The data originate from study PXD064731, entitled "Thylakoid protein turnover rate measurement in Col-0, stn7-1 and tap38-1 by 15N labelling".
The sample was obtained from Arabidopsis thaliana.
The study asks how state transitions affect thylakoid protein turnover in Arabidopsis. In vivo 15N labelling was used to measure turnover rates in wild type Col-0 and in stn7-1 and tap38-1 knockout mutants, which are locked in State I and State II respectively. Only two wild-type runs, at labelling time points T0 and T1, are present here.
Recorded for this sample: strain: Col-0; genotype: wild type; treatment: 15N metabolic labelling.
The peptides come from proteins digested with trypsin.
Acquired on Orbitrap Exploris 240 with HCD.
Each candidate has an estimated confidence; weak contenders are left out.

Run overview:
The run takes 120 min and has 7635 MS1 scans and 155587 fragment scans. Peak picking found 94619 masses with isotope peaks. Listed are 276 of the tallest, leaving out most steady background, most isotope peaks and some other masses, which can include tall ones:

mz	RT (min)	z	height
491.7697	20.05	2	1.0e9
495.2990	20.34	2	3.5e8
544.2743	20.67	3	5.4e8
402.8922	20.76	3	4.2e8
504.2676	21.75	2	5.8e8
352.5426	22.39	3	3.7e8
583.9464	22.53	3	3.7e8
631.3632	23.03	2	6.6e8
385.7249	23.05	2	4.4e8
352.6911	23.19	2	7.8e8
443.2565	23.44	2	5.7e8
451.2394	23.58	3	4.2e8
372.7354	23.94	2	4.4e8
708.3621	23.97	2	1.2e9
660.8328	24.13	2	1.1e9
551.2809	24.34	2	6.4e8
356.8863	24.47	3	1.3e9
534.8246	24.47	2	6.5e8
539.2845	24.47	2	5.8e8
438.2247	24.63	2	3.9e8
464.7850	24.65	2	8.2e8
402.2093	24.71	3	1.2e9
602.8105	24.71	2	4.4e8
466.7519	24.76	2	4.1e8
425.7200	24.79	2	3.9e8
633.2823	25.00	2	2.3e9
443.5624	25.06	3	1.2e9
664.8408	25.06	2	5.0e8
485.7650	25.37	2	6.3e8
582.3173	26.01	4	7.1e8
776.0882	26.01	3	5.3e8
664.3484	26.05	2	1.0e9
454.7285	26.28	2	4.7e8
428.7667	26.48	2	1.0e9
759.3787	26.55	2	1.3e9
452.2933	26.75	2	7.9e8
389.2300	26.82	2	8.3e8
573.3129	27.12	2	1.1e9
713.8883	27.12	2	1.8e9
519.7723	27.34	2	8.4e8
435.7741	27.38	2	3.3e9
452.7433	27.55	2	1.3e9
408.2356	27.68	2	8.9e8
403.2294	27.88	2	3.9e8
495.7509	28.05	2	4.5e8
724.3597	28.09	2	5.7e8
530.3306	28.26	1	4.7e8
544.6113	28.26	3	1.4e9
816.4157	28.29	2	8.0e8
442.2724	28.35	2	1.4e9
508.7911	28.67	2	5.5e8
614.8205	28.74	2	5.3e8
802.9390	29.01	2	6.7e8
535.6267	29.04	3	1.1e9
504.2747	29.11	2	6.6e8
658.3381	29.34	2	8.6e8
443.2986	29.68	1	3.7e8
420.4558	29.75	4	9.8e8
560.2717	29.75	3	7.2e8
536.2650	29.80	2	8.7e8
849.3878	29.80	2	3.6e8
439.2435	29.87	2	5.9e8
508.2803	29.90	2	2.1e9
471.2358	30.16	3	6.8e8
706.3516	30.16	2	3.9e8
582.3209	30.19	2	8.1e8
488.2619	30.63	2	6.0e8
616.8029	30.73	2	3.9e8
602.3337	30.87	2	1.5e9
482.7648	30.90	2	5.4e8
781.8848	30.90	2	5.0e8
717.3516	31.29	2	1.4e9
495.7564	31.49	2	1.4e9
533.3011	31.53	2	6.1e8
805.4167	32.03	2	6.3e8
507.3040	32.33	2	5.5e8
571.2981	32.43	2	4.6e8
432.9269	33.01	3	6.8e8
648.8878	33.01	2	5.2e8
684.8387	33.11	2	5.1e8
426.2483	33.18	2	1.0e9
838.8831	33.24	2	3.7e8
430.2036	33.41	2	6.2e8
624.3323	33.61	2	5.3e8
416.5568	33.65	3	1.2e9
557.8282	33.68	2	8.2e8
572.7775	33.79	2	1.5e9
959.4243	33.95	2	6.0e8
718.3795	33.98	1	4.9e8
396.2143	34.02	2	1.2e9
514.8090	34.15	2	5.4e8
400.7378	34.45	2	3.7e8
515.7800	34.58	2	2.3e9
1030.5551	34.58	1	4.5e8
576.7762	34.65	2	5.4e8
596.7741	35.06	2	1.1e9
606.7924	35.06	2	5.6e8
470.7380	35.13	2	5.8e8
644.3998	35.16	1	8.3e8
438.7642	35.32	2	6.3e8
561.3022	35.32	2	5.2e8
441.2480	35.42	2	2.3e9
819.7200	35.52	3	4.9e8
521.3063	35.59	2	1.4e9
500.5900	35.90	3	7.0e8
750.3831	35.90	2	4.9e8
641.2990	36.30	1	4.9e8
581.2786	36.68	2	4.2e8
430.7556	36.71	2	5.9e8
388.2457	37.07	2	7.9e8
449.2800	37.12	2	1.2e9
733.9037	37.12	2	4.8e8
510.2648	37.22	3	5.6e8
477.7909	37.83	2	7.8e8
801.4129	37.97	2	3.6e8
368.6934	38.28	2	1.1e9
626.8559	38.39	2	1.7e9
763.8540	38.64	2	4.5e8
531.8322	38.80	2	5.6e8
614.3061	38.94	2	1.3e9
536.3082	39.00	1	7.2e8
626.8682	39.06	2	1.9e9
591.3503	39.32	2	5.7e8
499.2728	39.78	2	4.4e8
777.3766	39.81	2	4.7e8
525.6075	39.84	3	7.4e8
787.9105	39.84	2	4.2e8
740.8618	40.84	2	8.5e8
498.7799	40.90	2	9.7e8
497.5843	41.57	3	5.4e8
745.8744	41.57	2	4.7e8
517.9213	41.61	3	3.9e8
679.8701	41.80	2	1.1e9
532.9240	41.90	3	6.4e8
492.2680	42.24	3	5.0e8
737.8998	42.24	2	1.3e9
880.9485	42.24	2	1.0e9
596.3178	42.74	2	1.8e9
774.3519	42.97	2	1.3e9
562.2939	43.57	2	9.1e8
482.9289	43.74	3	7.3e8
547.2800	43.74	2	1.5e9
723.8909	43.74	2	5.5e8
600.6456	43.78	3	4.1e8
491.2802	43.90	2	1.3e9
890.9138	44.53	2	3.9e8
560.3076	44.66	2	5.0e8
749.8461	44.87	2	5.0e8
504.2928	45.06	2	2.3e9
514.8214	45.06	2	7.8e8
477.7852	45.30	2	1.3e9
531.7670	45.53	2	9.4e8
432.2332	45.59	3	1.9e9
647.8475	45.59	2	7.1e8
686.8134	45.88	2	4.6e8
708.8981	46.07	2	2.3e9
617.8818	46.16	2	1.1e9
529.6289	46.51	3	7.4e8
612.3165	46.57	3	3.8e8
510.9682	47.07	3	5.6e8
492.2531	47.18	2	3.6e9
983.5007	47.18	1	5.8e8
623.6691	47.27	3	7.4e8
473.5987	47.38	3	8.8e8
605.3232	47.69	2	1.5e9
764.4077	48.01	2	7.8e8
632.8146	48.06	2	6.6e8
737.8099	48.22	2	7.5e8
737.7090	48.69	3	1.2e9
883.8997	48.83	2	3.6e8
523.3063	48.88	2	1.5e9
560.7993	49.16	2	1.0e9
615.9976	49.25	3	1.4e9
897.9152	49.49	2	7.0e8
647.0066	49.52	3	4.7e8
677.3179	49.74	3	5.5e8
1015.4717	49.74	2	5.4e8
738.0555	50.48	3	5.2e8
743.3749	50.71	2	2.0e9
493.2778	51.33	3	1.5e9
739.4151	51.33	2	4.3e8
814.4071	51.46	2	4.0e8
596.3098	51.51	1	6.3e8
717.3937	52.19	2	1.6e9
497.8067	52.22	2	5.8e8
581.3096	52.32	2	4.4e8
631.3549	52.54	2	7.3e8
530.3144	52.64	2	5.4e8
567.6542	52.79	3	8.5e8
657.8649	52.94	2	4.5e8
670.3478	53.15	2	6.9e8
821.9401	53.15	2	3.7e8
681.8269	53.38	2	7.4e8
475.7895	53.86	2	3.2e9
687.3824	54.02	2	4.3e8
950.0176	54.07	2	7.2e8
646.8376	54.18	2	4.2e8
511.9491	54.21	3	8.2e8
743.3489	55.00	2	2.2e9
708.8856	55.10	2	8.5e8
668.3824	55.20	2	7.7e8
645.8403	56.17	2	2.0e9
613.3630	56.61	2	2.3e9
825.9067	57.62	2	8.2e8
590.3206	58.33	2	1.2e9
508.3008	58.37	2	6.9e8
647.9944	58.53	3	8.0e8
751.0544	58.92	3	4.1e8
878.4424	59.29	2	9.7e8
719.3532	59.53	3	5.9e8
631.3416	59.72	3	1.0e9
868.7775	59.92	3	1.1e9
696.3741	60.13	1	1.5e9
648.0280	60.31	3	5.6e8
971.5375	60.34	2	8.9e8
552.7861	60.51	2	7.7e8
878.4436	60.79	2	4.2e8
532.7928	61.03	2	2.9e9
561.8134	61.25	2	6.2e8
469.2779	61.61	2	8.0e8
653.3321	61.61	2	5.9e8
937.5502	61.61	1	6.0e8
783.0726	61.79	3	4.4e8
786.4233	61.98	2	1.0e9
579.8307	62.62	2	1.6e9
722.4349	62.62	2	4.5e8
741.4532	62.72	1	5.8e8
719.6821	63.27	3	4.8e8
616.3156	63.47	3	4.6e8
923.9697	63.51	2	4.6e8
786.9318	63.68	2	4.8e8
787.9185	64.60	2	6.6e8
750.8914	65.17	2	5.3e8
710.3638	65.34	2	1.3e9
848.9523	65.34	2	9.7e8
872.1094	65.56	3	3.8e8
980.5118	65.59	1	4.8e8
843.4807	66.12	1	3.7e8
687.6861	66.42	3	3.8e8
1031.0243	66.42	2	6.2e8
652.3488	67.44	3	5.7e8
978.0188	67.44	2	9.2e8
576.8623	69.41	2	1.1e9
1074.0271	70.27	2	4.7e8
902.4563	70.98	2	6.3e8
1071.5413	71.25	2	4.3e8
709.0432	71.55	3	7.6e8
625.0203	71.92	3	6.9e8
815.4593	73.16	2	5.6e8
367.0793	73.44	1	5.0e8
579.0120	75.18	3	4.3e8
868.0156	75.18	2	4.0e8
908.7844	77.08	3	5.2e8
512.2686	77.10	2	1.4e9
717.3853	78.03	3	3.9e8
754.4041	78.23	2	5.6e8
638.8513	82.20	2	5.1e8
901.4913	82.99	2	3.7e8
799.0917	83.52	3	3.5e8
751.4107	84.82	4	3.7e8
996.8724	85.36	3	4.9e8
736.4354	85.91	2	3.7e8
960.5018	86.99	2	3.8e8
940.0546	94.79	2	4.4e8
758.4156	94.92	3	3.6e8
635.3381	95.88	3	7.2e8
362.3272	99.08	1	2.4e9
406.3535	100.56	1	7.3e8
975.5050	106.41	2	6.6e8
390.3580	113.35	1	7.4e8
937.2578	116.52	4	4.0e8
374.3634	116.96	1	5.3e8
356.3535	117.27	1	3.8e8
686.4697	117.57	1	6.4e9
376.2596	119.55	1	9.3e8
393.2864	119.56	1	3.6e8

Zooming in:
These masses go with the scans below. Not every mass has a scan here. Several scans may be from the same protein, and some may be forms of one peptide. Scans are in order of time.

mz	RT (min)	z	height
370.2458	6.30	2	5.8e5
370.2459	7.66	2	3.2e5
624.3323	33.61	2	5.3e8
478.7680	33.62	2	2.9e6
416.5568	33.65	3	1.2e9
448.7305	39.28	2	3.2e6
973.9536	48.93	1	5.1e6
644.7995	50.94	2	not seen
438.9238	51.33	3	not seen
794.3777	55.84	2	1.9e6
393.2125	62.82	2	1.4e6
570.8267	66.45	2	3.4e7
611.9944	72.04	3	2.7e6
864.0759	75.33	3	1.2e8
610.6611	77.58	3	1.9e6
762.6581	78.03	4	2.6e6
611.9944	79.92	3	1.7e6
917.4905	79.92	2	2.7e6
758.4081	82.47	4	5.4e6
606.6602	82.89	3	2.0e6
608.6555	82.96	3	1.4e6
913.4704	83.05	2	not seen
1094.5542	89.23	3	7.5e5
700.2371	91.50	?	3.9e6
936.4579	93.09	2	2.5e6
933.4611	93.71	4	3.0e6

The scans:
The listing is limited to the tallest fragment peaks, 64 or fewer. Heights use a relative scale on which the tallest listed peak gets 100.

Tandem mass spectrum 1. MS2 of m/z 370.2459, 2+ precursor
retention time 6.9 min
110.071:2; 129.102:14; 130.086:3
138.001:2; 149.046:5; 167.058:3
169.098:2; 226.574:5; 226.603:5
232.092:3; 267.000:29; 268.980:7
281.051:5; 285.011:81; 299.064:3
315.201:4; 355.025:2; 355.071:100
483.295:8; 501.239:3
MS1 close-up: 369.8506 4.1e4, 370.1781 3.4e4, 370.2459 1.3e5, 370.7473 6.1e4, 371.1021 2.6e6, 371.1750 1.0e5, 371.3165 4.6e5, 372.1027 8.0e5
Putative IDs: {"KKPAPAK": "probable, 90%"}
Annotation: 129.102 -> y1-H2O | 130.086 -> y1-NH3 | 315.201 -> y3 | 483.295 -> y5

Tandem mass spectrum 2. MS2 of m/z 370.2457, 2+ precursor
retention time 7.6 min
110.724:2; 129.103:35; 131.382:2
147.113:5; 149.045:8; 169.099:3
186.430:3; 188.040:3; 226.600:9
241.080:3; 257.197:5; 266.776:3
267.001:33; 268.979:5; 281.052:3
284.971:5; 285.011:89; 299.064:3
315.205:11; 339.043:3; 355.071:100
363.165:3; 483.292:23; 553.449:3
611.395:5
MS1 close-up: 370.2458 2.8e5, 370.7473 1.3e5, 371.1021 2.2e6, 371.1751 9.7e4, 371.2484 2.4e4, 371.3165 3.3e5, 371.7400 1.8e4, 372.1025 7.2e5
Putative IDs: {"KKPAPAK": "probable, 90%"}
Annotation: 129.103 -> y1-H2O | 147.113 -> y1 | 257.197 -> b2 | 315.205 -> y3 | 483.292 -> y5 | 611.395 -> y6

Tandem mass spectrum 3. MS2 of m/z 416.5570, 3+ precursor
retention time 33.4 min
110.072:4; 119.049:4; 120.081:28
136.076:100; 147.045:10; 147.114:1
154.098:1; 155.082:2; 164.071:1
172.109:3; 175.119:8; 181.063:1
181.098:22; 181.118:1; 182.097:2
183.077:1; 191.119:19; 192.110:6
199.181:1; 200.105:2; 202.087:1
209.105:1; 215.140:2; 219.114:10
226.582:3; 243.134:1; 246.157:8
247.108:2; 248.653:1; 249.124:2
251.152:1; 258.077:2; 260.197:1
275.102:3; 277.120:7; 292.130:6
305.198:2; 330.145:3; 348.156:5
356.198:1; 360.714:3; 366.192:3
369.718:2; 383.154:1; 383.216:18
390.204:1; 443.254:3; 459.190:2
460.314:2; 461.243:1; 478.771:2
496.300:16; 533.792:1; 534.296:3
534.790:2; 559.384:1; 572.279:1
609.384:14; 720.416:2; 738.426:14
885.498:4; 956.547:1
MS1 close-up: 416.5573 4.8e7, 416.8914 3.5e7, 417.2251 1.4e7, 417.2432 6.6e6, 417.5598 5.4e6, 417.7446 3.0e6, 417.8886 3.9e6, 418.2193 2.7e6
Putative IDs: {"YQAFELIHAR": "confident, 99%"}
Annotation: 110.072 -> imm. H | 120.081 -> imm. F | 136.076 -> imm. Y | 172.109 -> int QA-CO | 175.119 -> y1 | 191.119 -> int AF-CO | 192.110 -> y3²⁺ | 200.105 -> int QA | 209.105 -> int HA | 215.140 -> int EL-CO | 219.114 -> int AF | 243.134 -> int EL | 246.157 -> y2 | 248.653 -> y4²⁺ | 249.124 -> int FE-CO | 251.152 -> int IH | 275.102 -> b2-NH3 | 277.120 -> int FE | 292.130 -> b2 | 305.198 -> y5²⁺ | 330.145 -> int AFE-H2O | 348.156 -> int AFE | 360.714 -> y6-H2O²⁺ | 366.192 -> y3-NH3 | 369.718 -> y6²⁺ | 383.216 -> y3 | 390.204 -> int FEL | 443.254 -> y7²⁺ | 461.243 -> int AFEL | 478.771 -> y8²⁺ | 496.300 -> y4 | 533.792 -> y9-H2O²⁺ | 609.384 -> y5 | 720.416 -> y6-H2O | 738.426 -> y6 | 885.498 -> y7

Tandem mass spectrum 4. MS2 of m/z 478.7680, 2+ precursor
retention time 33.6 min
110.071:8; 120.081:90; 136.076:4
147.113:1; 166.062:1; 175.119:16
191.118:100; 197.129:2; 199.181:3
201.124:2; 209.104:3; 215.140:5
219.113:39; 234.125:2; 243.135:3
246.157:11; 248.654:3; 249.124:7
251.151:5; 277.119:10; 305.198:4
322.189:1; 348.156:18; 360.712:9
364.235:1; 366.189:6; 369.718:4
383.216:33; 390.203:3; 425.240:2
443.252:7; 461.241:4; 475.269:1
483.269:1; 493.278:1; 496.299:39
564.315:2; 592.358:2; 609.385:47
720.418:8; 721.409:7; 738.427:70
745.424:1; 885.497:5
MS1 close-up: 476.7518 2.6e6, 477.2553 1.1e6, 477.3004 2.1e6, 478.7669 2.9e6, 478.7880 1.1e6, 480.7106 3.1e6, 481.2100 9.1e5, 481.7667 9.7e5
Relative to scan 3, this peptide measures about 291.13 Da lighter. Shared peaks include that scan's y4, y4²⁺, y5, y5²⁺, y6, y6²⁺, y7 and y7²⁺.
Putative IDs: {"AFELIHAR": "confident, 99%"}
Annotation: 110.071 -> imm. H | 120.081 -> imm. F | 175.119 -> y1 | 191.118 -> a2 | 209.104 -> int HA | 215.140 -> int EL-CO | 219.113 -> b2 | 243.135 -> int EL | 246.157 -> y2 | 248.654 -> y4²⁺ | 249.124 -> int FE-CO | 251.151 -> int IH | 277.119 -> int FE | 305.198 -> y5²⁺ | 322.189 -> int IHA | 348.156 -> b3 | 360.712 -> y6-H2O²⁺ | 364.235 -> int LIH | 366.189 -> y3-NH3 | 369.718 -> y6²⁺ | 383.216 -> y3 | 390.203 -> int FEL | 443.252 -> y7²⁺ | 461.241 -> b4 | 493.278 -> int ELIH | 496.299 -> y4 | 592.358 -> y5-NH3 | 609.385 -> y5 | 720.418 -> y6-H2O | 738.427 -> y6 | 885.497 -> y7

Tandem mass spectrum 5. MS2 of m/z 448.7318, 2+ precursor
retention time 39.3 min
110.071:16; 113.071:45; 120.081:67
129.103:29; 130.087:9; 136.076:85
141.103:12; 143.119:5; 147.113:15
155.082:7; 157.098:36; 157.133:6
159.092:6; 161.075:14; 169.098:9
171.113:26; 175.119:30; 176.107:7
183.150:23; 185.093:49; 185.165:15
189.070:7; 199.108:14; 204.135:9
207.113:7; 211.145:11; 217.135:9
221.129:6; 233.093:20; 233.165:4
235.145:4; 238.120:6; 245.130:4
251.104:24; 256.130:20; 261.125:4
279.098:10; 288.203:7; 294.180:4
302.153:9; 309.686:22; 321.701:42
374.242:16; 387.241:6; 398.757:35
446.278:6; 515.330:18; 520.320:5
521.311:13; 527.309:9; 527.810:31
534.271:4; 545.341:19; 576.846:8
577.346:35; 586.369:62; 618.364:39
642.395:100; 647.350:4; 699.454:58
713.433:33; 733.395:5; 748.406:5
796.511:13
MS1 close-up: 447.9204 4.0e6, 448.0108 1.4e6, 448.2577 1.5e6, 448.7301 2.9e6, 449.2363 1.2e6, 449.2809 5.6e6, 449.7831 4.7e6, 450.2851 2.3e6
Putative IDs: {"YDPFGLGK": "probable, 90%"}
Annotation: 120.081 -> imm. F | 129.103 -> y1-H2O | 130.087 -> y1-NH3 | 136.076 -> imm. Y | 147.113 -> y1 | 204.135 -> y2 | 251.104 -> a2 | 279.098 -> b2 | 302.153 -> int PFG | 309.686 -> y6²⁺ | 374.242 -> y4 | 521.311 -> y5 | 618.364 -> y6 | 733.395 -> y7

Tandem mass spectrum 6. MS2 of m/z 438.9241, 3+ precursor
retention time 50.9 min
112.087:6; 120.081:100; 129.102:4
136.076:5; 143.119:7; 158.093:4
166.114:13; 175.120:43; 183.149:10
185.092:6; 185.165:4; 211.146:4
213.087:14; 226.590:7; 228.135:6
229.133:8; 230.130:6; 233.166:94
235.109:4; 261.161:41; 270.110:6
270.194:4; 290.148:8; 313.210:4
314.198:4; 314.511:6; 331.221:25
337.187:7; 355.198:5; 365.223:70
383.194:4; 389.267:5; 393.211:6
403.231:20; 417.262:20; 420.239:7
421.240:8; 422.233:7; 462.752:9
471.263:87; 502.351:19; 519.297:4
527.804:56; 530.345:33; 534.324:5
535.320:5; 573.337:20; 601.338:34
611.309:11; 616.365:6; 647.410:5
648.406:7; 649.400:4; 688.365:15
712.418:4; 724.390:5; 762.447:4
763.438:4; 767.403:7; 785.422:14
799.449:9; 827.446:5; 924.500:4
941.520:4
Putative IDs: none found

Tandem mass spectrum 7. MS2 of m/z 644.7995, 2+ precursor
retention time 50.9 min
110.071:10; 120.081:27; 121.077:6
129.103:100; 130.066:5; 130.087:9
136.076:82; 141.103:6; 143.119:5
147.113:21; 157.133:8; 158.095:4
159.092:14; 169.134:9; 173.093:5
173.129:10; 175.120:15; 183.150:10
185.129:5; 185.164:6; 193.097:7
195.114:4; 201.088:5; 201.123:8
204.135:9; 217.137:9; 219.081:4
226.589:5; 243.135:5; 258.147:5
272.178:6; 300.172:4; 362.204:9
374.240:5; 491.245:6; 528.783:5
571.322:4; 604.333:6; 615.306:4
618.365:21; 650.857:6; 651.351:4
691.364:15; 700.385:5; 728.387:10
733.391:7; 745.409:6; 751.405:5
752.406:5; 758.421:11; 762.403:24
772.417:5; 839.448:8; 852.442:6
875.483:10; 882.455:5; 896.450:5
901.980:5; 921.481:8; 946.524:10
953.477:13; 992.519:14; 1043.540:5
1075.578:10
Against scan 5, the neutral mass is about 392.14 Da heavier. Recurring here: that scan's y1, y2, y4, y6 and y7.
Putative IDs: {"GDYGYDPFGLGK": "confident, 99%"}
Annotation: 120.081 -> imm. F | 129.103 -> y1-H2O | 130.087 -> y1-NH3 | 136.076 -> imm. Y | 147.113 -> y1 | 204.135 -> y2 | 374.240 -> y4 | 618.365 -> y6 | 733.391 -> y7 | 896.450 -> y8 | 953.477 -> y9

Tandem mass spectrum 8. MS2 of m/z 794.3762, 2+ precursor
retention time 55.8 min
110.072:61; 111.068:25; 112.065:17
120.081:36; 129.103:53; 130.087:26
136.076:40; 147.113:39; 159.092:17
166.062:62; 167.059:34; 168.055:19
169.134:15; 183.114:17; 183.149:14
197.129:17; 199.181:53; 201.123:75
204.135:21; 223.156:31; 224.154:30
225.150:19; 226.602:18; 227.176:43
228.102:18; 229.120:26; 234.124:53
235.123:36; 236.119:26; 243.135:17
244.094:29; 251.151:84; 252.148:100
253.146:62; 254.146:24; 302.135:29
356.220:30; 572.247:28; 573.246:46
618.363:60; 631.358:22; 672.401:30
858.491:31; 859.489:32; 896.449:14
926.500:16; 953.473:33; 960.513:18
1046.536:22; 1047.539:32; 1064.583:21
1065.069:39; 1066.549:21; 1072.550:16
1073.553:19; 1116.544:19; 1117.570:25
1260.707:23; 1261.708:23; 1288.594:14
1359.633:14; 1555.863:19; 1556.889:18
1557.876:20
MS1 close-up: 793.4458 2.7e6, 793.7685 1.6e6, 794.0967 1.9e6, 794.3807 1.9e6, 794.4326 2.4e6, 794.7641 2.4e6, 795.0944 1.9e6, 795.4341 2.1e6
Compared with scan 7, this peptide measures about 299.15 Da heavier. The peaks in common include that scan's y1, y2, y6, y8 and y9.
Putative IDs: {"EVAGDYGYDPFGLGK": "confident, 99%"}
Annotation: 120.081 -> imm. F | 129.103 -> y1-H2O | 130.087 -> y1-NH3 | 136.076 -> imm. Y | 147.113 -> y1 | 201.123 -> a2 | 204.135 -> y2 | 229.120 -> b2 | 244.094 -> int AGD | 618.363 -> y6 | 896.449 -> y8 | 953.473 -> y9 | 1116.544 -> y10 | 1288.594 -> y12 | 1359.633 -> y13

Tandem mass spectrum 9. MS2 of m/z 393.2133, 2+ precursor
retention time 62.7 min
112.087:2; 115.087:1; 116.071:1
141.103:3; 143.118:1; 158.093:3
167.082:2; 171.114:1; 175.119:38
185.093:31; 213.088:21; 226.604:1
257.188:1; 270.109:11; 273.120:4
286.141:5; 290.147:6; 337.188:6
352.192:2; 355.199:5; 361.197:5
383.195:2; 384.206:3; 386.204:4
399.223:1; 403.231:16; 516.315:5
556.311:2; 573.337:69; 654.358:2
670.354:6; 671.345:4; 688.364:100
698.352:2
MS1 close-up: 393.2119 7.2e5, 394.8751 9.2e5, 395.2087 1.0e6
Putative IDs: {"PDGLLDR": "confident, 99%"}
Annotation: 112.087 -> imm. R-NH3 | 143.118 -> int GL-CO | 158.093 -> y1-NH3 | 171.114 -> int GL | 175.119 -> y1 | 185.093 -> a2 | 213.088 -> b2 | 270.109 -> b3 | 273.120 -> y2-NH3 | 286.141 -> int DGL | 290.147 -> y2 | 355.199 -> a4 | 383.195 -> b4 | 384.206 -> parent-H2O²⁺ | 386.204 -> y3-NH3 | 399.223 -> int DGLL | 403.231 -> y3 | 516.315 -> y4 | 556.311 -> y5-NH3 | 573.337 -> y5 | 670.354 -> y6-H2O | 688.364 -> y6

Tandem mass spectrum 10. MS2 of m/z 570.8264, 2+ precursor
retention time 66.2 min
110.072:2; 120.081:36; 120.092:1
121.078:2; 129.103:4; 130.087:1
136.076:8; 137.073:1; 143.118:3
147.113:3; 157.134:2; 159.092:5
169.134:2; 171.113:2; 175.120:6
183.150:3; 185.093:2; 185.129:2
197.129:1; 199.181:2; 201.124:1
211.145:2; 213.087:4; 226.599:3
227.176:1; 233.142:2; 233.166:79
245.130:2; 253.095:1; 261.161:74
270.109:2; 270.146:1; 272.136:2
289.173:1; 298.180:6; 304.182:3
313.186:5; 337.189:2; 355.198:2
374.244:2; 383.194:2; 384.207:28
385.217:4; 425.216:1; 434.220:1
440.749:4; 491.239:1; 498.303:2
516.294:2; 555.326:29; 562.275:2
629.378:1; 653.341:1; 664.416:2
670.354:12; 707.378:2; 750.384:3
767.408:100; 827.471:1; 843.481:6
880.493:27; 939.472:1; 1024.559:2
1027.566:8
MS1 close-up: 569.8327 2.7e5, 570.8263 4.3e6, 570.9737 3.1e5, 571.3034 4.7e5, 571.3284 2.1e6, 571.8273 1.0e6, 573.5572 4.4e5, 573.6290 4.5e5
Putative IDs: {"IFLPDGLLD[Dehydrated]R": "probable, 90%"}
Annotation: 120.081 -> imm. F | 143.118 -> int GL-CO | 171.113 -> int GL | 175.120 -> y1 | 183.150 -> int LP-CO | 185.093 -> int PD-CO | 199.181 -> int LL-CO | 211.145 -> int LP | 213.087 -> int PD | 227.176 -> int LL | 233.166 -> a2 | 261.161 -> b2 | 270.109 -> int PDG | 272.136 -> y2 | 374.244 -> b3 | 383.194 -> int LPDG | 384.207 -> y7²⁺ | 385.217 -> y3 | 440.749 -> y8²⁺ | 498.303 -> y4 | 555.326 -> y5 | 670.354 -> y6 | 750.384 -> y7-NH3 | 767.408 -> y7 | 880.493 -> y8 | 1027.566 -> y9

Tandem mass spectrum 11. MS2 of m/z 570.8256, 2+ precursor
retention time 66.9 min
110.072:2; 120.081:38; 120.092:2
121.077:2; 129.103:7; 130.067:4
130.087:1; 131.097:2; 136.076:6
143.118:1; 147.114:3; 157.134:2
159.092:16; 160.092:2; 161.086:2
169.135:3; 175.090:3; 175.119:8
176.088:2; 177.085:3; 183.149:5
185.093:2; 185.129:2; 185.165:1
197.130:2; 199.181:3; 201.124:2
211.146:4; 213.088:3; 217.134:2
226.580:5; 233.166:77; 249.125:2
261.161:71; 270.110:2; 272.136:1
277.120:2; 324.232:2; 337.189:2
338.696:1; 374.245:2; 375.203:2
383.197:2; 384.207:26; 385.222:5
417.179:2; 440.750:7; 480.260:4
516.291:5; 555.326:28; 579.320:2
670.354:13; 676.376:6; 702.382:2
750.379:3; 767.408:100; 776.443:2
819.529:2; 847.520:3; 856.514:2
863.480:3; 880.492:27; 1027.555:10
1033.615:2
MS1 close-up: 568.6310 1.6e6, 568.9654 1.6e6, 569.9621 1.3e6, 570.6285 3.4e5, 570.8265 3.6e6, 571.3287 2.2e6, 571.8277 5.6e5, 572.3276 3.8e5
Same precursor as scan 10. The peaks in common include scan 10's y3, y5, y6, y7, y7²⁺, y8, y8²⁺ and y9.
Putative IDs: {"IFLPDGLLD[Dehydrated]R": "probable, 90%"}
Annotation: 120.081 -> imm. F | 175.119 -> y1 | 183.149 -> int LP-CO | 185.093 -> int PD-CO | 211.146 -> int LP | 213.088 -> int PD | 233.166 -> a2 | 261.161 -> b2 | 270.110 -> int PDG | 272.136 -> y2 | 374.245 -> b3 | 375.203 -> y7-H2O²⁺ | 384.207 -> y7²⁺ | 385.222 -> y3 | 440.750 -> y8²⁺ | 555.326 -> y5 | 670.354 -> y6 | 750.379 -> y7-NH3 | 767.408 -> y7 | 880.492 -> y8 | 1027.555 -> y9

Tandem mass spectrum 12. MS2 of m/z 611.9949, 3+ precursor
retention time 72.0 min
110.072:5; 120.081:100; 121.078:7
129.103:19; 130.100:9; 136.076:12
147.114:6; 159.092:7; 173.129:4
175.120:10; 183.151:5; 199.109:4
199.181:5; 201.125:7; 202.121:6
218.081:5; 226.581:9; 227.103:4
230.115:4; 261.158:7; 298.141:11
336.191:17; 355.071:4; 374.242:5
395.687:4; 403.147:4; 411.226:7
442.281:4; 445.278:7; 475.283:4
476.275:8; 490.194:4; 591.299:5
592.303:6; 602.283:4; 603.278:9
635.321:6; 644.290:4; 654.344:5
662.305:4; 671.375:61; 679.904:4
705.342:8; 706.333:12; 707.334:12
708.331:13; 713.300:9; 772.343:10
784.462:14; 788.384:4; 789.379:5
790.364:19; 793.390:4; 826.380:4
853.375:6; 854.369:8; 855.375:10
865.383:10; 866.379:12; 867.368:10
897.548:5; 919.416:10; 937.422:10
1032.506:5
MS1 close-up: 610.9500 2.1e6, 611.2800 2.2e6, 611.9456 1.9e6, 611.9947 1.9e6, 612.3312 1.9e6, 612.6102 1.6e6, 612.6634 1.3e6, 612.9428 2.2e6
Putative IDs: {"W[Dioxidation]AMLGAAGFIIPEALNK": "likely, 65%", "WAM[Dioxidation]LGAAGFIIPEALNK": "unlikely, 25%"}
These differ only in where the modification sits.
Annotation under the best match: 120.081 -> imm. F | 129.103 -> y1-H2O | 147.114 -> y1 | 159.092 -> imm. W | 199.109 -> int PE-CO | 227.103 -> int PE | 261.158 -> y2 | 298.141 -> int PEA | 336.191 -> y6²⁺ | 374.242 -> y3 | 403.147 -> b3-H2O | 411.226 -> int IPEA | 445.278 -> y4 | 644.290 -> b6-H2O | 654.344 -> y6-NH3 | 662.305 -> b6 | 671.375 -> y6 | 772.343 -> b8-H2O | 784.462 -> y7 | 790.364 -> b8 | 897.548 -> y8 | 919.416 -> b9-H2O | 937.422 -> b9 | 1032.506 -> b10-H2O

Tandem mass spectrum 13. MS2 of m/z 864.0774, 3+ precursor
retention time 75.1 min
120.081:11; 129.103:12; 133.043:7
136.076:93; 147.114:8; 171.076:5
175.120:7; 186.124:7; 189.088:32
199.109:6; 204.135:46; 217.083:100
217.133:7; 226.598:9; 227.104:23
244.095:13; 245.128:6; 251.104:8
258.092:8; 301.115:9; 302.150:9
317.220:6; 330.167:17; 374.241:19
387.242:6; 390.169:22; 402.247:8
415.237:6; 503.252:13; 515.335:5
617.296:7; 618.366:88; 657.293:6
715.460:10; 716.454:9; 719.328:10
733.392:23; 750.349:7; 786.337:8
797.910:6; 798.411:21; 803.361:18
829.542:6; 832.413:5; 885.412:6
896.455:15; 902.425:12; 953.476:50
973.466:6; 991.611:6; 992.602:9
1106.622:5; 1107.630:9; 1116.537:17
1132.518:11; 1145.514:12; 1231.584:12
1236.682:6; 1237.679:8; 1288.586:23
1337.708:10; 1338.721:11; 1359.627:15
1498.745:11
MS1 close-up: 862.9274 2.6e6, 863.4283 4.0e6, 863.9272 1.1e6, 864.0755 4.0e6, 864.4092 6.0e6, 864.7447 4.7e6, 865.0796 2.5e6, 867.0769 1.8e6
Compared with scan 8, this peptide measures about 1002.47 Da heavier. The peaks in common include that scan's y1, y2, y6, y8, y9, y10 and y12. Moved by the same mass: scan 8's b2 to 1231.584 (b11 here).
Putative IDs: {"SEIPEYLNGEVAGDYGYDPFGLGK": "confident, 99%"}
Annotation: 120.081 -> imm. F | 129.103 -> y1-H2O | 136.076 -> imm. Y | 147.114 -> y1 | 186.124 -> y2-H2O | 189.088 -> a2 | 199.109 -> int PE-CO | 204.135 -> y2 | 217.083 -> b2 | 217.133 -> int PF-CO | 227.104 -> int PE | 244.095 -> int AGD | 245.128 -> int PF | 301.115 -> int NGE | 302.150 -> int PFG | 317.220 -> y3 | 330.167 -> b3 | 374.241 -> y4 | 390.169 -> int PEY | 415.237 -> int PFGL | 503.252 -> int IPEY | 617.296 -> int PEYLN | 618.366 -> y6 | 719.328 -> b6 | 733.392 -> y7 | 832.413 -> b7 | 896.455 -> y8 | 953.476 -> y9 | 1116.537 -> y10 | 1132.518 -> b10 | 1231.584 -> b11 | 1288.586 -> y12

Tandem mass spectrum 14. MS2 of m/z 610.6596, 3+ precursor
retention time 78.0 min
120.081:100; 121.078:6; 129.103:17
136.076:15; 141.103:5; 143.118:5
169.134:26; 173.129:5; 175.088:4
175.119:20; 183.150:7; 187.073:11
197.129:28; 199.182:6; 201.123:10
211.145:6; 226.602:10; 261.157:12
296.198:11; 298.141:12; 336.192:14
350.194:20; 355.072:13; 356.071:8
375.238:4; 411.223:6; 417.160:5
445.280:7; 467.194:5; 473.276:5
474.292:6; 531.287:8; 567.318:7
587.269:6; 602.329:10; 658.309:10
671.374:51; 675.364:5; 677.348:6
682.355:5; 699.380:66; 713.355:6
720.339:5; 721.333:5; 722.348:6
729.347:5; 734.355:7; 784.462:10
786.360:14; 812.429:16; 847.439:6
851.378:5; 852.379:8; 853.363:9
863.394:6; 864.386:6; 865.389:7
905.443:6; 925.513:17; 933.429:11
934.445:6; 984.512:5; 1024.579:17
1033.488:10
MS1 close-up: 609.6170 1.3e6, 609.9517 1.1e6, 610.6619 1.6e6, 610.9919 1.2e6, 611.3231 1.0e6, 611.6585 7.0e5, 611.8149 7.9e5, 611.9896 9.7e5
Putative IDs: {"[Formyl]-WAMLGAAGFIIPEALNK": "probable, 90%"}
Annotation: 120.081 -> imm. F | 129.103 -> y1-H2O | 261.157 -> y2 | 298.141 -> int PEA | 336.192 -> y6²⁺ | 411.223 -> int IPEA | 417.160 -> b3 | 445.280 -> y4 | 587.269 -> b5 | 658.309 -> b6 | 671.374 -> y6 | 729.347 -> b7 | 784.462 -> y7 | 786.360 -> b8 | 905.443 -> a9 | 933.429 -> b9

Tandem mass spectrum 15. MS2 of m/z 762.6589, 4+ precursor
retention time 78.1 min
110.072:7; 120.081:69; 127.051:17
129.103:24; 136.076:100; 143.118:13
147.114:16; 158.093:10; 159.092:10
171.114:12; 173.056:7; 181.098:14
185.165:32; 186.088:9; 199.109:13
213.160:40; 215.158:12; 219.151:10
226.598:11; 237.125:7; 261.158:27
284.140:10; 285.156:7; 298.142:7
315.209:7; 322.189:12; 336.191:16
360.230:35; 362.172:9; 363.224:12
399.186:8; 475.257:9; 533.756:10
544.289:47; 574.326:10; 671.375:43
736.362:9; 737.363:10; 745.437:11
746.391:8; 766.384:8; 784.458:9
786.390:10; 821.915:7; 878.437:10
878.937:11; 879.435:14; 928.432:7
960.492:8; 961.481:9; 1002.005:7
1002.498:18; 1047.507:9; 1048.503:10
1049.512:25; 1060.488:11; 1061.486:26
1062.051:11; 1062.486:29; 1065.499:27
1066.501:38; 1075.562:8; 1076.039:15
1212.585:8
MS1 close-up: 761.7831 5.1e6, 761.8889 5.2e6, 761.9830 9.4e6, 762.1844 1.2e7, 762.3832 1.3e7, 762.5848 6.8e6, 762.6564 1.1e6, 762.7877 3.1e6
Putative IDs: {"YQ[Deamidated]AFELIHARWAM[Oxidation]LGAAGFIIPEALNK": "unlikely, 30%", "YQAFELIHARWAM[Oxidation]LGAAGFIIPEALNK picked at isotope +1": "unlikely, 10%"}
Annotation under the best match: 110.072 -> imm. H | 120.081 -> imm. F | 129.103 -> y1-H2O | 136.076 -> imm. Y | 147.114 -> y1 | 159.092 -> imm. W | 261.158 -> y2 | 298.142 -> int PEA | 322.189 -> int IHA | 336.191 -> y6²⁺ | 574.326 -> y5 | 671.375 -> y6 | 784.458 -> y7 | 1002.498 -> b18²⁺ | 1076.039 -> b19²⁺

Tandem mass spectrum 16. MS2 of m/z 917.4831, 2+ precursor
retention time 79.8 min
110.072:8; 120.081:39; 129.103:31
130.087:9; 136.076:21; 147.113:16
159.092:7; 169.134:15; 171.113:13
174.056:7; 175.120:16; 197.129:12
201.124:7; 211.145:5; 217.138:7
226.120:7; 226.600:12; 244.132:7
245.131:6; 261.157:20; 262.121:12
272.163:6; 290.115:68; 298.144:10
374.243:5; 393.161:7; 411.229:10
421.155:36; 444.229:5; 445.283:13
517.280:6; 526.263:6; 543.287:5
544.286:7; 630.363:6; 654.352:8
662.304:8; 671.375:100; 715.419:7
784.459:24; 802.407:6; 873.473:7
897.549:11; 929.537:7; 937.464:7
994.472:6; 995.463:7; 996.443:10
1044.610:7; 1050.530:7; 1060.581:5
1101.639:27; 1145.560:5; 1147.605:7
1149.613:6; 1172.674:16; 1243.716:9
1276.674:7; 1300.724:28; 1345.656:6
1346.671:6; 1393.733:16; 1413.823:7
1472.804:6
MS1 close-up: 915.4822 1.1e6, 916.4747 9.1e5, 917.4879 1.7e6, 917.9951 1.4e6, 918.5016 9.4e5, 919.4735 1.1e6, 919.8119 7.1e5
Relative to scan 14, this peptide measures about 3.99 Da heavier. Recurring here: that scan's y2, y4, y6 and y7. Shifted by that mass: scan 14's b3 to 421.155, b6 to 662.304.
Putative IDs: {"W[Dioxidation]AMLGAAGFIIPEALNK": "probable, 85%"}
Annotation: 120.081 -> imm. F | 129.103 -> y1-H2O | 130.087 -> y1-NH3 | 147.113 -> y1 | 159.092 -> imm. W | 171.113 -> int LG | 211.145 -> int IP | 217.138 -> int ML-CO | 244.132 -> y2-NH3 | 245.131 -> int ML | 261.157 -> y2 | 262.121 -> a2 | 290.115 -> b2 | 298.144 -> int PEA | 374.243 -> y3 | 393.161 -> a3 | 411.229 -> int IPEA | 421.155 -> b3 | 445.283 -> y4 | 654.352 -> y6-NH3 | 662.304 -> b6 | 671.375 -> y6 | 784.459 -> y7 | 897.549 -> y8 | 1044.610 -> y9 | 1050.530 -> b10 | 1101.639 -> y10 | 1172.674 -> y11 | 1243.716 -> y12 | 1300.724 -> y13 | 1413.823 -> y14

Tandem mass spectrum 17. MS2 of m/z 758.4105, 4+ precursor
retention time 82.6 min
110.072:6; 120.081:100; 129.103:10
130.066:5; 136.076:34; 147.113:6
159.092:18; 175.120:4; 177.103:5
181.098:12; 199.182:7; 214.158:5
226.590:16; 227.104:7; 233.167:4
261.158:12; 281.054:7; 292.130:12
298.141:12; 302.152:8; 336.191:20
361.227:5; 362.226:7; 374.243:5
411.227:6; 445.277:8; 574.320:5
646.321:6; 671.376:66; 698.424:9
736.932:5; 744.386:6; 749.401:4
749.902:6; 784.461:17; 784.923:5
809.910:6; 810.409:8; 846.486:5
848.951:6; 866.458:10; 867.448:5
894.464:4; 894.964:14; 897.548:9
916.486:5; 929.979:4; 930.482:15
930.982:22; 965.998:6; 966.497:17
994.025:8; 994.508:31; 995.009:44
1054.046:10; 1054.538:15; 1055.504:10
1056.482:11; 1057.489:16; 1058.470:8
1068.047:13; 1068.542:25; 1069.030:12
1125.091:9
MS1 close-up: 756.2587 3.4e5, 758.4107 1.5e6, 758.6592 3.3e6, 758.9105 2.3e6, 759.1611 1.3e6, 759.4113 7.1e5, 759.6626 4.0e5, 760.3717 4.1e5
Relative to scan 16, this peptide measures about 1196.66 Da heavier. Recurring here: scan 16's y1, y2, y3, y4, y6, y7 and y8.
Putative IDs: {"YQAFELIHARWAMLGAAGFIIPEALNK": "probable, 90%"}
Annotation: 110.072 -> imm. H | 120.081 -> imm. F | 129.103 -> y1-H2O | 136.076 -> imm. Y | 147.113 -> y1 | 159.092 -> imm. W | 261.158 -> y2 | 292.130 -> b2 | 298.141 -> int PEA | 336.191 -> y6²⁺ | 374.243 -> y3 | 411.227 -> int IPEA | 445.277 -> y4 | 574.320 -> y5 | 671.376 -> y6 | 784.461 -> y7 | 894.464 -> b15²⁺ | 897.548 -> y8 | 929.979 -> b16²⁺

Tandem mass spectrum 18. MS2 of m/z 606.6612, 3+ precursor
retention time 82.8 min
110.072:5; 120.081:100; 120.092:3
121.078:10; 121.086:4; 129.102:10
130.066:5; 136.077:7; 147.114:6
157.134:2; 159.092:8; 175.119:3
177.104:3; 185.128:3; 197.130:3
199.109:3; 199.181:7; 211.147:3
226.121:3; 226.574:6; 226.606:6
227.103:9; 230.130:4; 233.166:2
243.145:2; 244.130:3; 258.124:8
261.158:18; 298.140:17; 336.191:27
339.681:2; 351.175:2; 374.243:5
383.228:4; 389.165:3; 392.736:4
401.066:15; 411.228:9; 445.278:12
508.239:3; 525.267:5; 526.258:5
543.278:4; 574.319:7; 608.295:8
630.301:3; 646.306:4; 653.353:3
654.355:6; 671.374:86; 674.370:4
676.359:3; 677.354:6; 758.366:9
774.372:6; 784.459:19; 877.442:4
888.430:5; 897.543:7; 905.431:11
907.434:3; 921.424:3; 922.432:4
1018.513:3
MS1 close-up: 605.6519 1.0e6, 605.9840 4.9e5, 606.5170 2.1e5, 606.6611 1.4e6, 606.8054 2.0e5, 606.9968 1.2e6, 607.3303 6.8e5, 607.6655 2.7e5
Compared with scan 14, the neutral mass is about 12.00 Da lighter. Recurring here: that scan's y2, y4, y6, y6²⁺ and y7. Shifted by that mass: scan 14's b6 to 646.306, b8 to 774.372, b9 to 921.424.
Putative IDs: {"WAM[Oxidation]LGAAGFIIPEALNK": "confident, 99%"}
Annotation: 120.081 -> imm. F | 121.086 -> imm. F M+1 | 129.102 -> y1-H2O | 147.114 -> y1 | 157.134 -> int AL-CO | 159.092 -> imm. W | 185.128 -> int AL | 199.109 -> int PE-CO | 211.147 -> int IP | 227.103 -> int PE | 230.130 -> a2 | 243.145 -> y2-H2O | 244.130 -> y2-NH3 | 258.124 -> b2 | 261.158 -> y2 | 298.140 -> int PEA | 336.191 -> y6²⁺ | 374.243 -> y3 | 392.736 -> y7²⁺ | 411.228 -> int IPEA | 445.278 -> y4 | 525.267 -> int PEALN | 574.319 -> y5 | 646.306 -> b6 | 654.355 -> y6-NH3 | 671.374 -> y6 | 774.372 -> b8 | 784.459 -> y7 | 897.543 -> y8 | 921.424 -> b9

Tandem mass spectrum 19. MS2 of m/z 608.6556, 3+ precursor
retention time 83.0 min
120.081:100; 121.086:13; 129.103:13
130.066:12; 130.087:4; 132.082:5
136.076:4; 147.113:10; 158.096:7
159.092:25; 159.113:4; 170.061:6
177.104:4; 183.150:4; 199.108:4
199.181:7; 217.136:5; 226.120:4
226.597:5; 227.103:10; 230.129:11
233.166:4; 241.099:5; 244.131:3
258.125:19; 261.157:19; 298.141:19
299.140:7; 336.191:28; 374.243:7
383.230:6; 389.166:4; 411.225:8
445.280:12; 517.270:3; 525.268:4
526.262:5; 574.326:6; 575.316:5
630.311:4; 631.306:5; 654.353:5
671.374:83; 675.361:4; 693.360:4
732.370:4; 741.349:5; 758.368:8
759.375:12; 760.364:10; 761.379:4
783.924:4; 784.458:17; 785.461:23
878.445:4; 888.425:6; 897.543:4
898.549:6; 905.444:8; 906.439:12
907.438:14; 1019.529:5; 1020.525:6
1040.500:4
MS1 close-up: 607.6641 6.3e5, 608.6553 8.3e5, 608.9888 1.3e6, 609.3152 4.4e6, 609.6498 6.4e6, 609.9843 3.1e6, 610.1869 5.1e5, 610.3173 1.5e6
Putative IDs: unassigned

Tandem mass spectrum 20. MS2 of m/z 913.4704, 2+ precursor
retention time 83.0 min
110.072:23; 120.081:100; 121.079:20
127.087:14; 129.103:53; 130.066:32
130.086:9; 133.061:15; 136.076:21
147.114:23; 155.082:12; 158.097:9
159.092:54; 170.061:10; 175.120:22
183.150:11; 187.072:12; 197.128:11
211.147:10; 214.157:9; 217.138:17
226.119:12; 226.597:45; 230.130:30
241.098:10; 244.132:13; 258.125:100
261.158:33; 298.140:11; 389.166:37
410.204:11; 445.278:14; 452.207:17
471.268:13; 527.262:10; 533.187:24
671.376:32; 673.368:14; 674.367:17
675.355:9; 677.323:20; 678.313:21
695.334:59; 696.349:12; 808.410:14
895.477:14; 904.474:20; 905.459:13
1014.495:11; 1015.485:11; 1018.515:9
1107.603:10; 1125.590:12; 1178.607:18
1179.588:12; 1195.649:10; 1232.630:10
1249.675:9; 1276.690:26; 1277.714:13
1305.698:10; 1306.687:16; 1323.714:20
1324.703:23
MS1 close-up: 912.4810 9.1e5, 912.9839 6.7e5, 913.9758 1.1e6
Compared with scan 18, the neutral mass is about 7.96 Da heavier. Shared peaks include scan 18's b2, y1, y2 and y4.
Putative IDs: {"WAMLGAAGFIIPEALNK plus an aluminium ion in place of three protons (+23.958 Da), site not determined": "probable, 90%"}
Annotation: 120.081 -> imm. F | 129.103 -> y1-H2O | 130.086 -> y1-NH3 | 147.114 -> y1 | 159.092 -> imm. W | 183.150 -> int IP-CO | 211.147 -> int IP | 230.130 -> a2 | 244.132 -> y2-NH3 | 258.125 -> b2 | 261.158 -> y2 | 389.166 -> b3 | 445.278 -> y4 | 677.323 -> y6-H2O | 678.313 -> y6-NH3 | 695.334 -> y6 | 808.410 -> y7 | 904.474 -> parent-H2O²⁺ | 1018.515 -> b10 | 1125.590 -> y10 | 1178.607 -> y11-H2O | 1179.588 -> y11-NH3 | 1249.675 -> y12-H2O | 1306.687 -> y13-H2O | 1324.703 -> y13

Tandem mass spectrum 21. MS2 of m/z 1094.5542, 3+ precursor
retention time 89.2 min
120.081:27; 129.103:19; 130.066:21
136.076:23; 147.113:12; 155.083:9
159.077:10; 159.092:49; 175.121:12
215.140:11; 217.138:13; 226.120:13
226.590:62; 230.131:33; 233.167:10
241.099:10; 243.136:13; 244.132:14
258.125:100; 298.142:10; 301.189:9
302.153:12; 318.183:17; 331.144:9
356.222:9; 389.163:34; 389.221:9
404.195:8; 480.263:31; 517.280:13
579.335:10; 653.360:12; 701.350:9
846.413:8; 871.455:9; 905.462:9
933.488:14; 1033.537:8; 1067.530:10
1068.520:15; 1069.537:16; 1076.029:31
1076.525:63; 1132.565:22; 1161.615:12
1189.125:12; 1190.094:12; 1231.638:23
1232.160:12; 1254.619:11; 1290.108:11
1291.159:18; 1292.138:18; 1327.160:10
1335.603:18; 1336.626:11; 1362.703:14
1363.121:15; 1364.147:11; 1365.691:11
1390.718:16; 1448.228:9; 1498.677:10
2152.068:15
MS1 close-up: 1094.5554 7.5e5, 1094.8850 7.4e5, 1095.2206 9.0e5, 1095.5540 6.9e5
Relative to scan 20, this peptide measures about 1455.71 Da heavier. The peaks in common include that scan's b2, b3 and y1.
Putative IDs: {"WAMLGAAGFIIPEALNKYGANC[Carbamidomethyl]GPEAVWFK": "probable, 90%"}
Annotation: 120.081 -> imm. F | 129.103 -> y1-H2O | 136.076 -> imm. Y | 147.113 -> y1 | 155.083 -> int GP | 159.092 -> imm. W | 230.131 -> a2 | 258.125 -> b2 | 298.142 -> int PEA | 302.153 -> int MLG | 318.183 -> int GFI | 389.163 -> b3 | 389.221 -> int AGFI | 480.263 -> y3 | 579.335 -> y4 | 701.350 -> b7 | 933.488 -> y8 | 1067.530 -> y19-NH3²⁺ | 1076.029 -> y19²⁺ | 1076.525 -> y19²⁺ M+1 | 1132.565 -> y20²⁺ | 1189.125 -> y21²⁺ | 1291.159 -> y23²⁺ | 1335.603 -> y12 | 1390.718 -> y26²⁺ | 1498.677 -> y13

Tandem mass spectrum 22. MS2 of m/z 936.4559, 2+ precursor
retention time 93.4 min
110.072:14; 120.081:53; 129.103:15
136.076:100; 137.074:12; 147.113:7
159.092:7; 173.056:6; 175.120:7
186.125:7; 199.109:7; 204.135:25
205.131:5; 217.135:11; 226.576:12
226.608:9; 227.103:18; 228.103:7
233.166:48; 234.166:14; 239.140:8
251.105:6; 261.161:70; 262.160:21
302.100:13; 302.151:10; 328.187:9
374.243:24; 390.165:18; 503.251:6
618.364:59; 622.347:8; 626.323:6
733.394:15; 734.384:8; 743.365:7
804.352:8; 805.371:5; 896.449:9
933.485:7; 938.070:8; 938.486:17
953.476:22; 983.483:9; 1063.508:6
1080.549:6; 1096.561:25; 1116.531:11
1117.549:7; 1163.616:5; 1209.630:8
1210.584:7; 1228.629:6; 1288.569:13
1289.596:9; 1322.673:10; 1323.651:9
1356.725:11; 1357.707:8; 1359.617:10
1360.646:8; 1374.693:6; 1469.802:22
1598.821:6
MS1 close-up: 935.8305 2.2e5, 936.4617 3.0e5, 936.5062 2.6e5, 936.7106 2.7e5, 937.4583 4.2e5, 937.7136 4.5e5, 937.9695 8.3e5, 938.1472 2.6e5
Compared with scan 8, this peptide measures about 284.16 Da heavier. The peaks in common include that scan's y1, y2, y6, y8, y9, y10, y12 and y13.
Putative IDs: {"LNGEVAGDYGYDPFGLGK": "confident, 99%"}
Annotation: 120.081 -> imm. F | 129.103 -> y1-H2O | 136.076 -> imm. Y | 147.113 -> y1 | 186.125 -> y2-H2O | 204.135 -> y2 | 302.151 -> int PFG | 374.243 -> y4 | 618.364 -> y6 | 733.394 -> y7 | 896.449 -> y8 | 953.476 -> y9 | 1116.531 -> y10 | 1288.569 -> y12 | 1359.617 -> y13

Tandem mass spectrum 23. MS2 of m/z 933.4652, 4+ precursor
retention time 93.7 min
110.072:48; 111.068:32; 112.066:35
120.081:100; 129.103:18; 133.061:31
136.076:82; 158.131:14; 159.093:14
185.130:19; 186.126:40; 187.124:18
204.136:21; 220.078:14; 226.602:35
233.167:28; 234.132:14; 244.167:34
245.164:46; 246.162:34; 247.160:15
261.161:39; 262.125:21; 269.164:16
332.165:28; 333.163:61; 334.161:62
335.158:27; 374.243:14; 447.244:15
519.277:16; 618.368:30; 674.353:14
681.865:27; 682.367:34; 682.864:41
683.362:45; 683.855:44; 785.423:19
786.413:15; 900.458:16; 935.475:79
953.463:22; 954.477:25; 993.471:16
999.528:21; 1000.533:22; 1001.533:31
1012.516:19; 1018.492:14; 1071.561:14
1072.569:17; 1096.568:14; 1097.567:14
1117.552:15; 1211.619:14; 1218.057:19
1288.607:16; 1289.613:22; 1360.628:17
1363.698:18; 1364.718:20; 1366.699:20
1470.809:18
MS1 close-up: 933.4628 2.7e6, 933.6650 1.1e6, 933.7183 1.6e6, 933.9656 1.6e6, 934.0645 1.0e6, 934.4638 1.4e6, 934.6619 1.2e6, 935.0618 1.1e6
Putative IDs: {"IFLPDGLLDRSEIPEYLN[Deamidated]GEVAGDYGYDPFGLGK": "unlikely, 35%"}
Annotation: 120.081 -> imm. F | 129.103 -> y1-H2O | 136.076 -> imm. Y | 186.126 -> y2-H2O | 204.136 -> y2 | 233.167 -> a2 | 261.161 -> b2 | 374.243 -> b3 | 618.368 -> y6 | 935.475 -> y9-H2O | 953.463 -> y9 | 1018.492 -> y19²⁺ | 1072.569 -> b19²⁺ | 1288.607 -> y12 | 1289.613 -> y12 M+1

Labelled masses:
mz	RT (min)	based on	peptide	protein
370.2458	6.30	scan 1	KKPAPAK	LHCB5
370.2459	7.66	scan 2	KKPAPAK	LHCB5
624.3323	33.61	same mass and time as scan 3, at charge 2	YQAFELIHAR	LHCB5
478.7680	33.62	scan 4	AFELIHAR	LHCB5
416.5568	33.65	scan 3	YQAFELIHAR	LHCB5
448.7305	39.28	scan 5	YDPFGLGK	LHCB5
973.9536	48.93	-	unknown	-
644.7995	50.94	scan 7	GDYGYDPFGLGK	LHCB5
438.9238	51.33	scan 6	unknown	-
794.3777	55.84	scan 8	EVAGDYGYDPFGLGK	LHCB5
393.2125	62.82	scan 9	PDGLLDR	LHCB5
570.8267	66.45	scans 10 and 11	IFLPDGLLD[Dehydrated]R	LHCB5
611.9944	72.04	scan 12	W[Dioxidation]AMLGAAGFIIPEALNK (site uncertain)	LHCB5
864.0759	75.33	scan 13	SEIPEYLNGEVAGDYGYDPFGLGK	LHCB5
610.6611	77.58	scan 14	[Formyl]-WAMLGAAGFIIPEALNK	LHCB5
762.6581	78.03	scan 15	YQ[Deamidated]AFELIHARWAM[Oxidation]LGAAGFIIPEALNK (only a guess)	LHCB5, if the peptide is right
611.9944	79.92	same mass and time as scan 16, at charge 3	W[Dioxidation]AMLGAAGFIIPEALNK	LHCB5
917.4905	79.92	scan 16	W[Dioxidation]AMLGAAGFIIPEALNK	LHCB5
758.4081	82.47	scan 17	YQAFELIHARWAMLGAAGFIIPEALNK	LHCB5
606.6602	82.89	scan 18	WAM[Oxidation]LGAAGFIIPEALNK	LHCB5
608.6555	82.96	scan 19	unknown	-
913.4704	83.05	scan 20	WAMLGAAGFIIPEALNK with an aluminium ion in place of three protons (+23.958 Da) (unlocalised)	LHCB5
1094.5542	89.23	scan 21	WAMLGAAGFIIPEALNKYGANC[Carbamidomethyl]GPEAVWFK	LHCB5
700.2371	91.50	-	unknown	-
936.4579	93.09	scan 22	LNGEVAGDYGYDPFGLGK	LHCB5
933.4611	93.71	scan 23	IFLPDGLLDRSEIPEYLN[Deamidated]GEVAGDYGYDPFGLGK (only a guess)	LHCB5, if the peptide is right

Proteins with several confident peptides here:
- Scans 1, 2, 3, 4, 5, 7, 8, 9, 10, 11, 12, 13, 14, 16, 17, 18, 20, 21 and 22: 13 peptides of Chlorophyll a-b binding protein CP26, chloroplastic (LHCB5, Q9XF89). These scans cover residues 42-48, 69-102 and 110-149 of its 280 residues. Scans 15 and 23 may belong here too.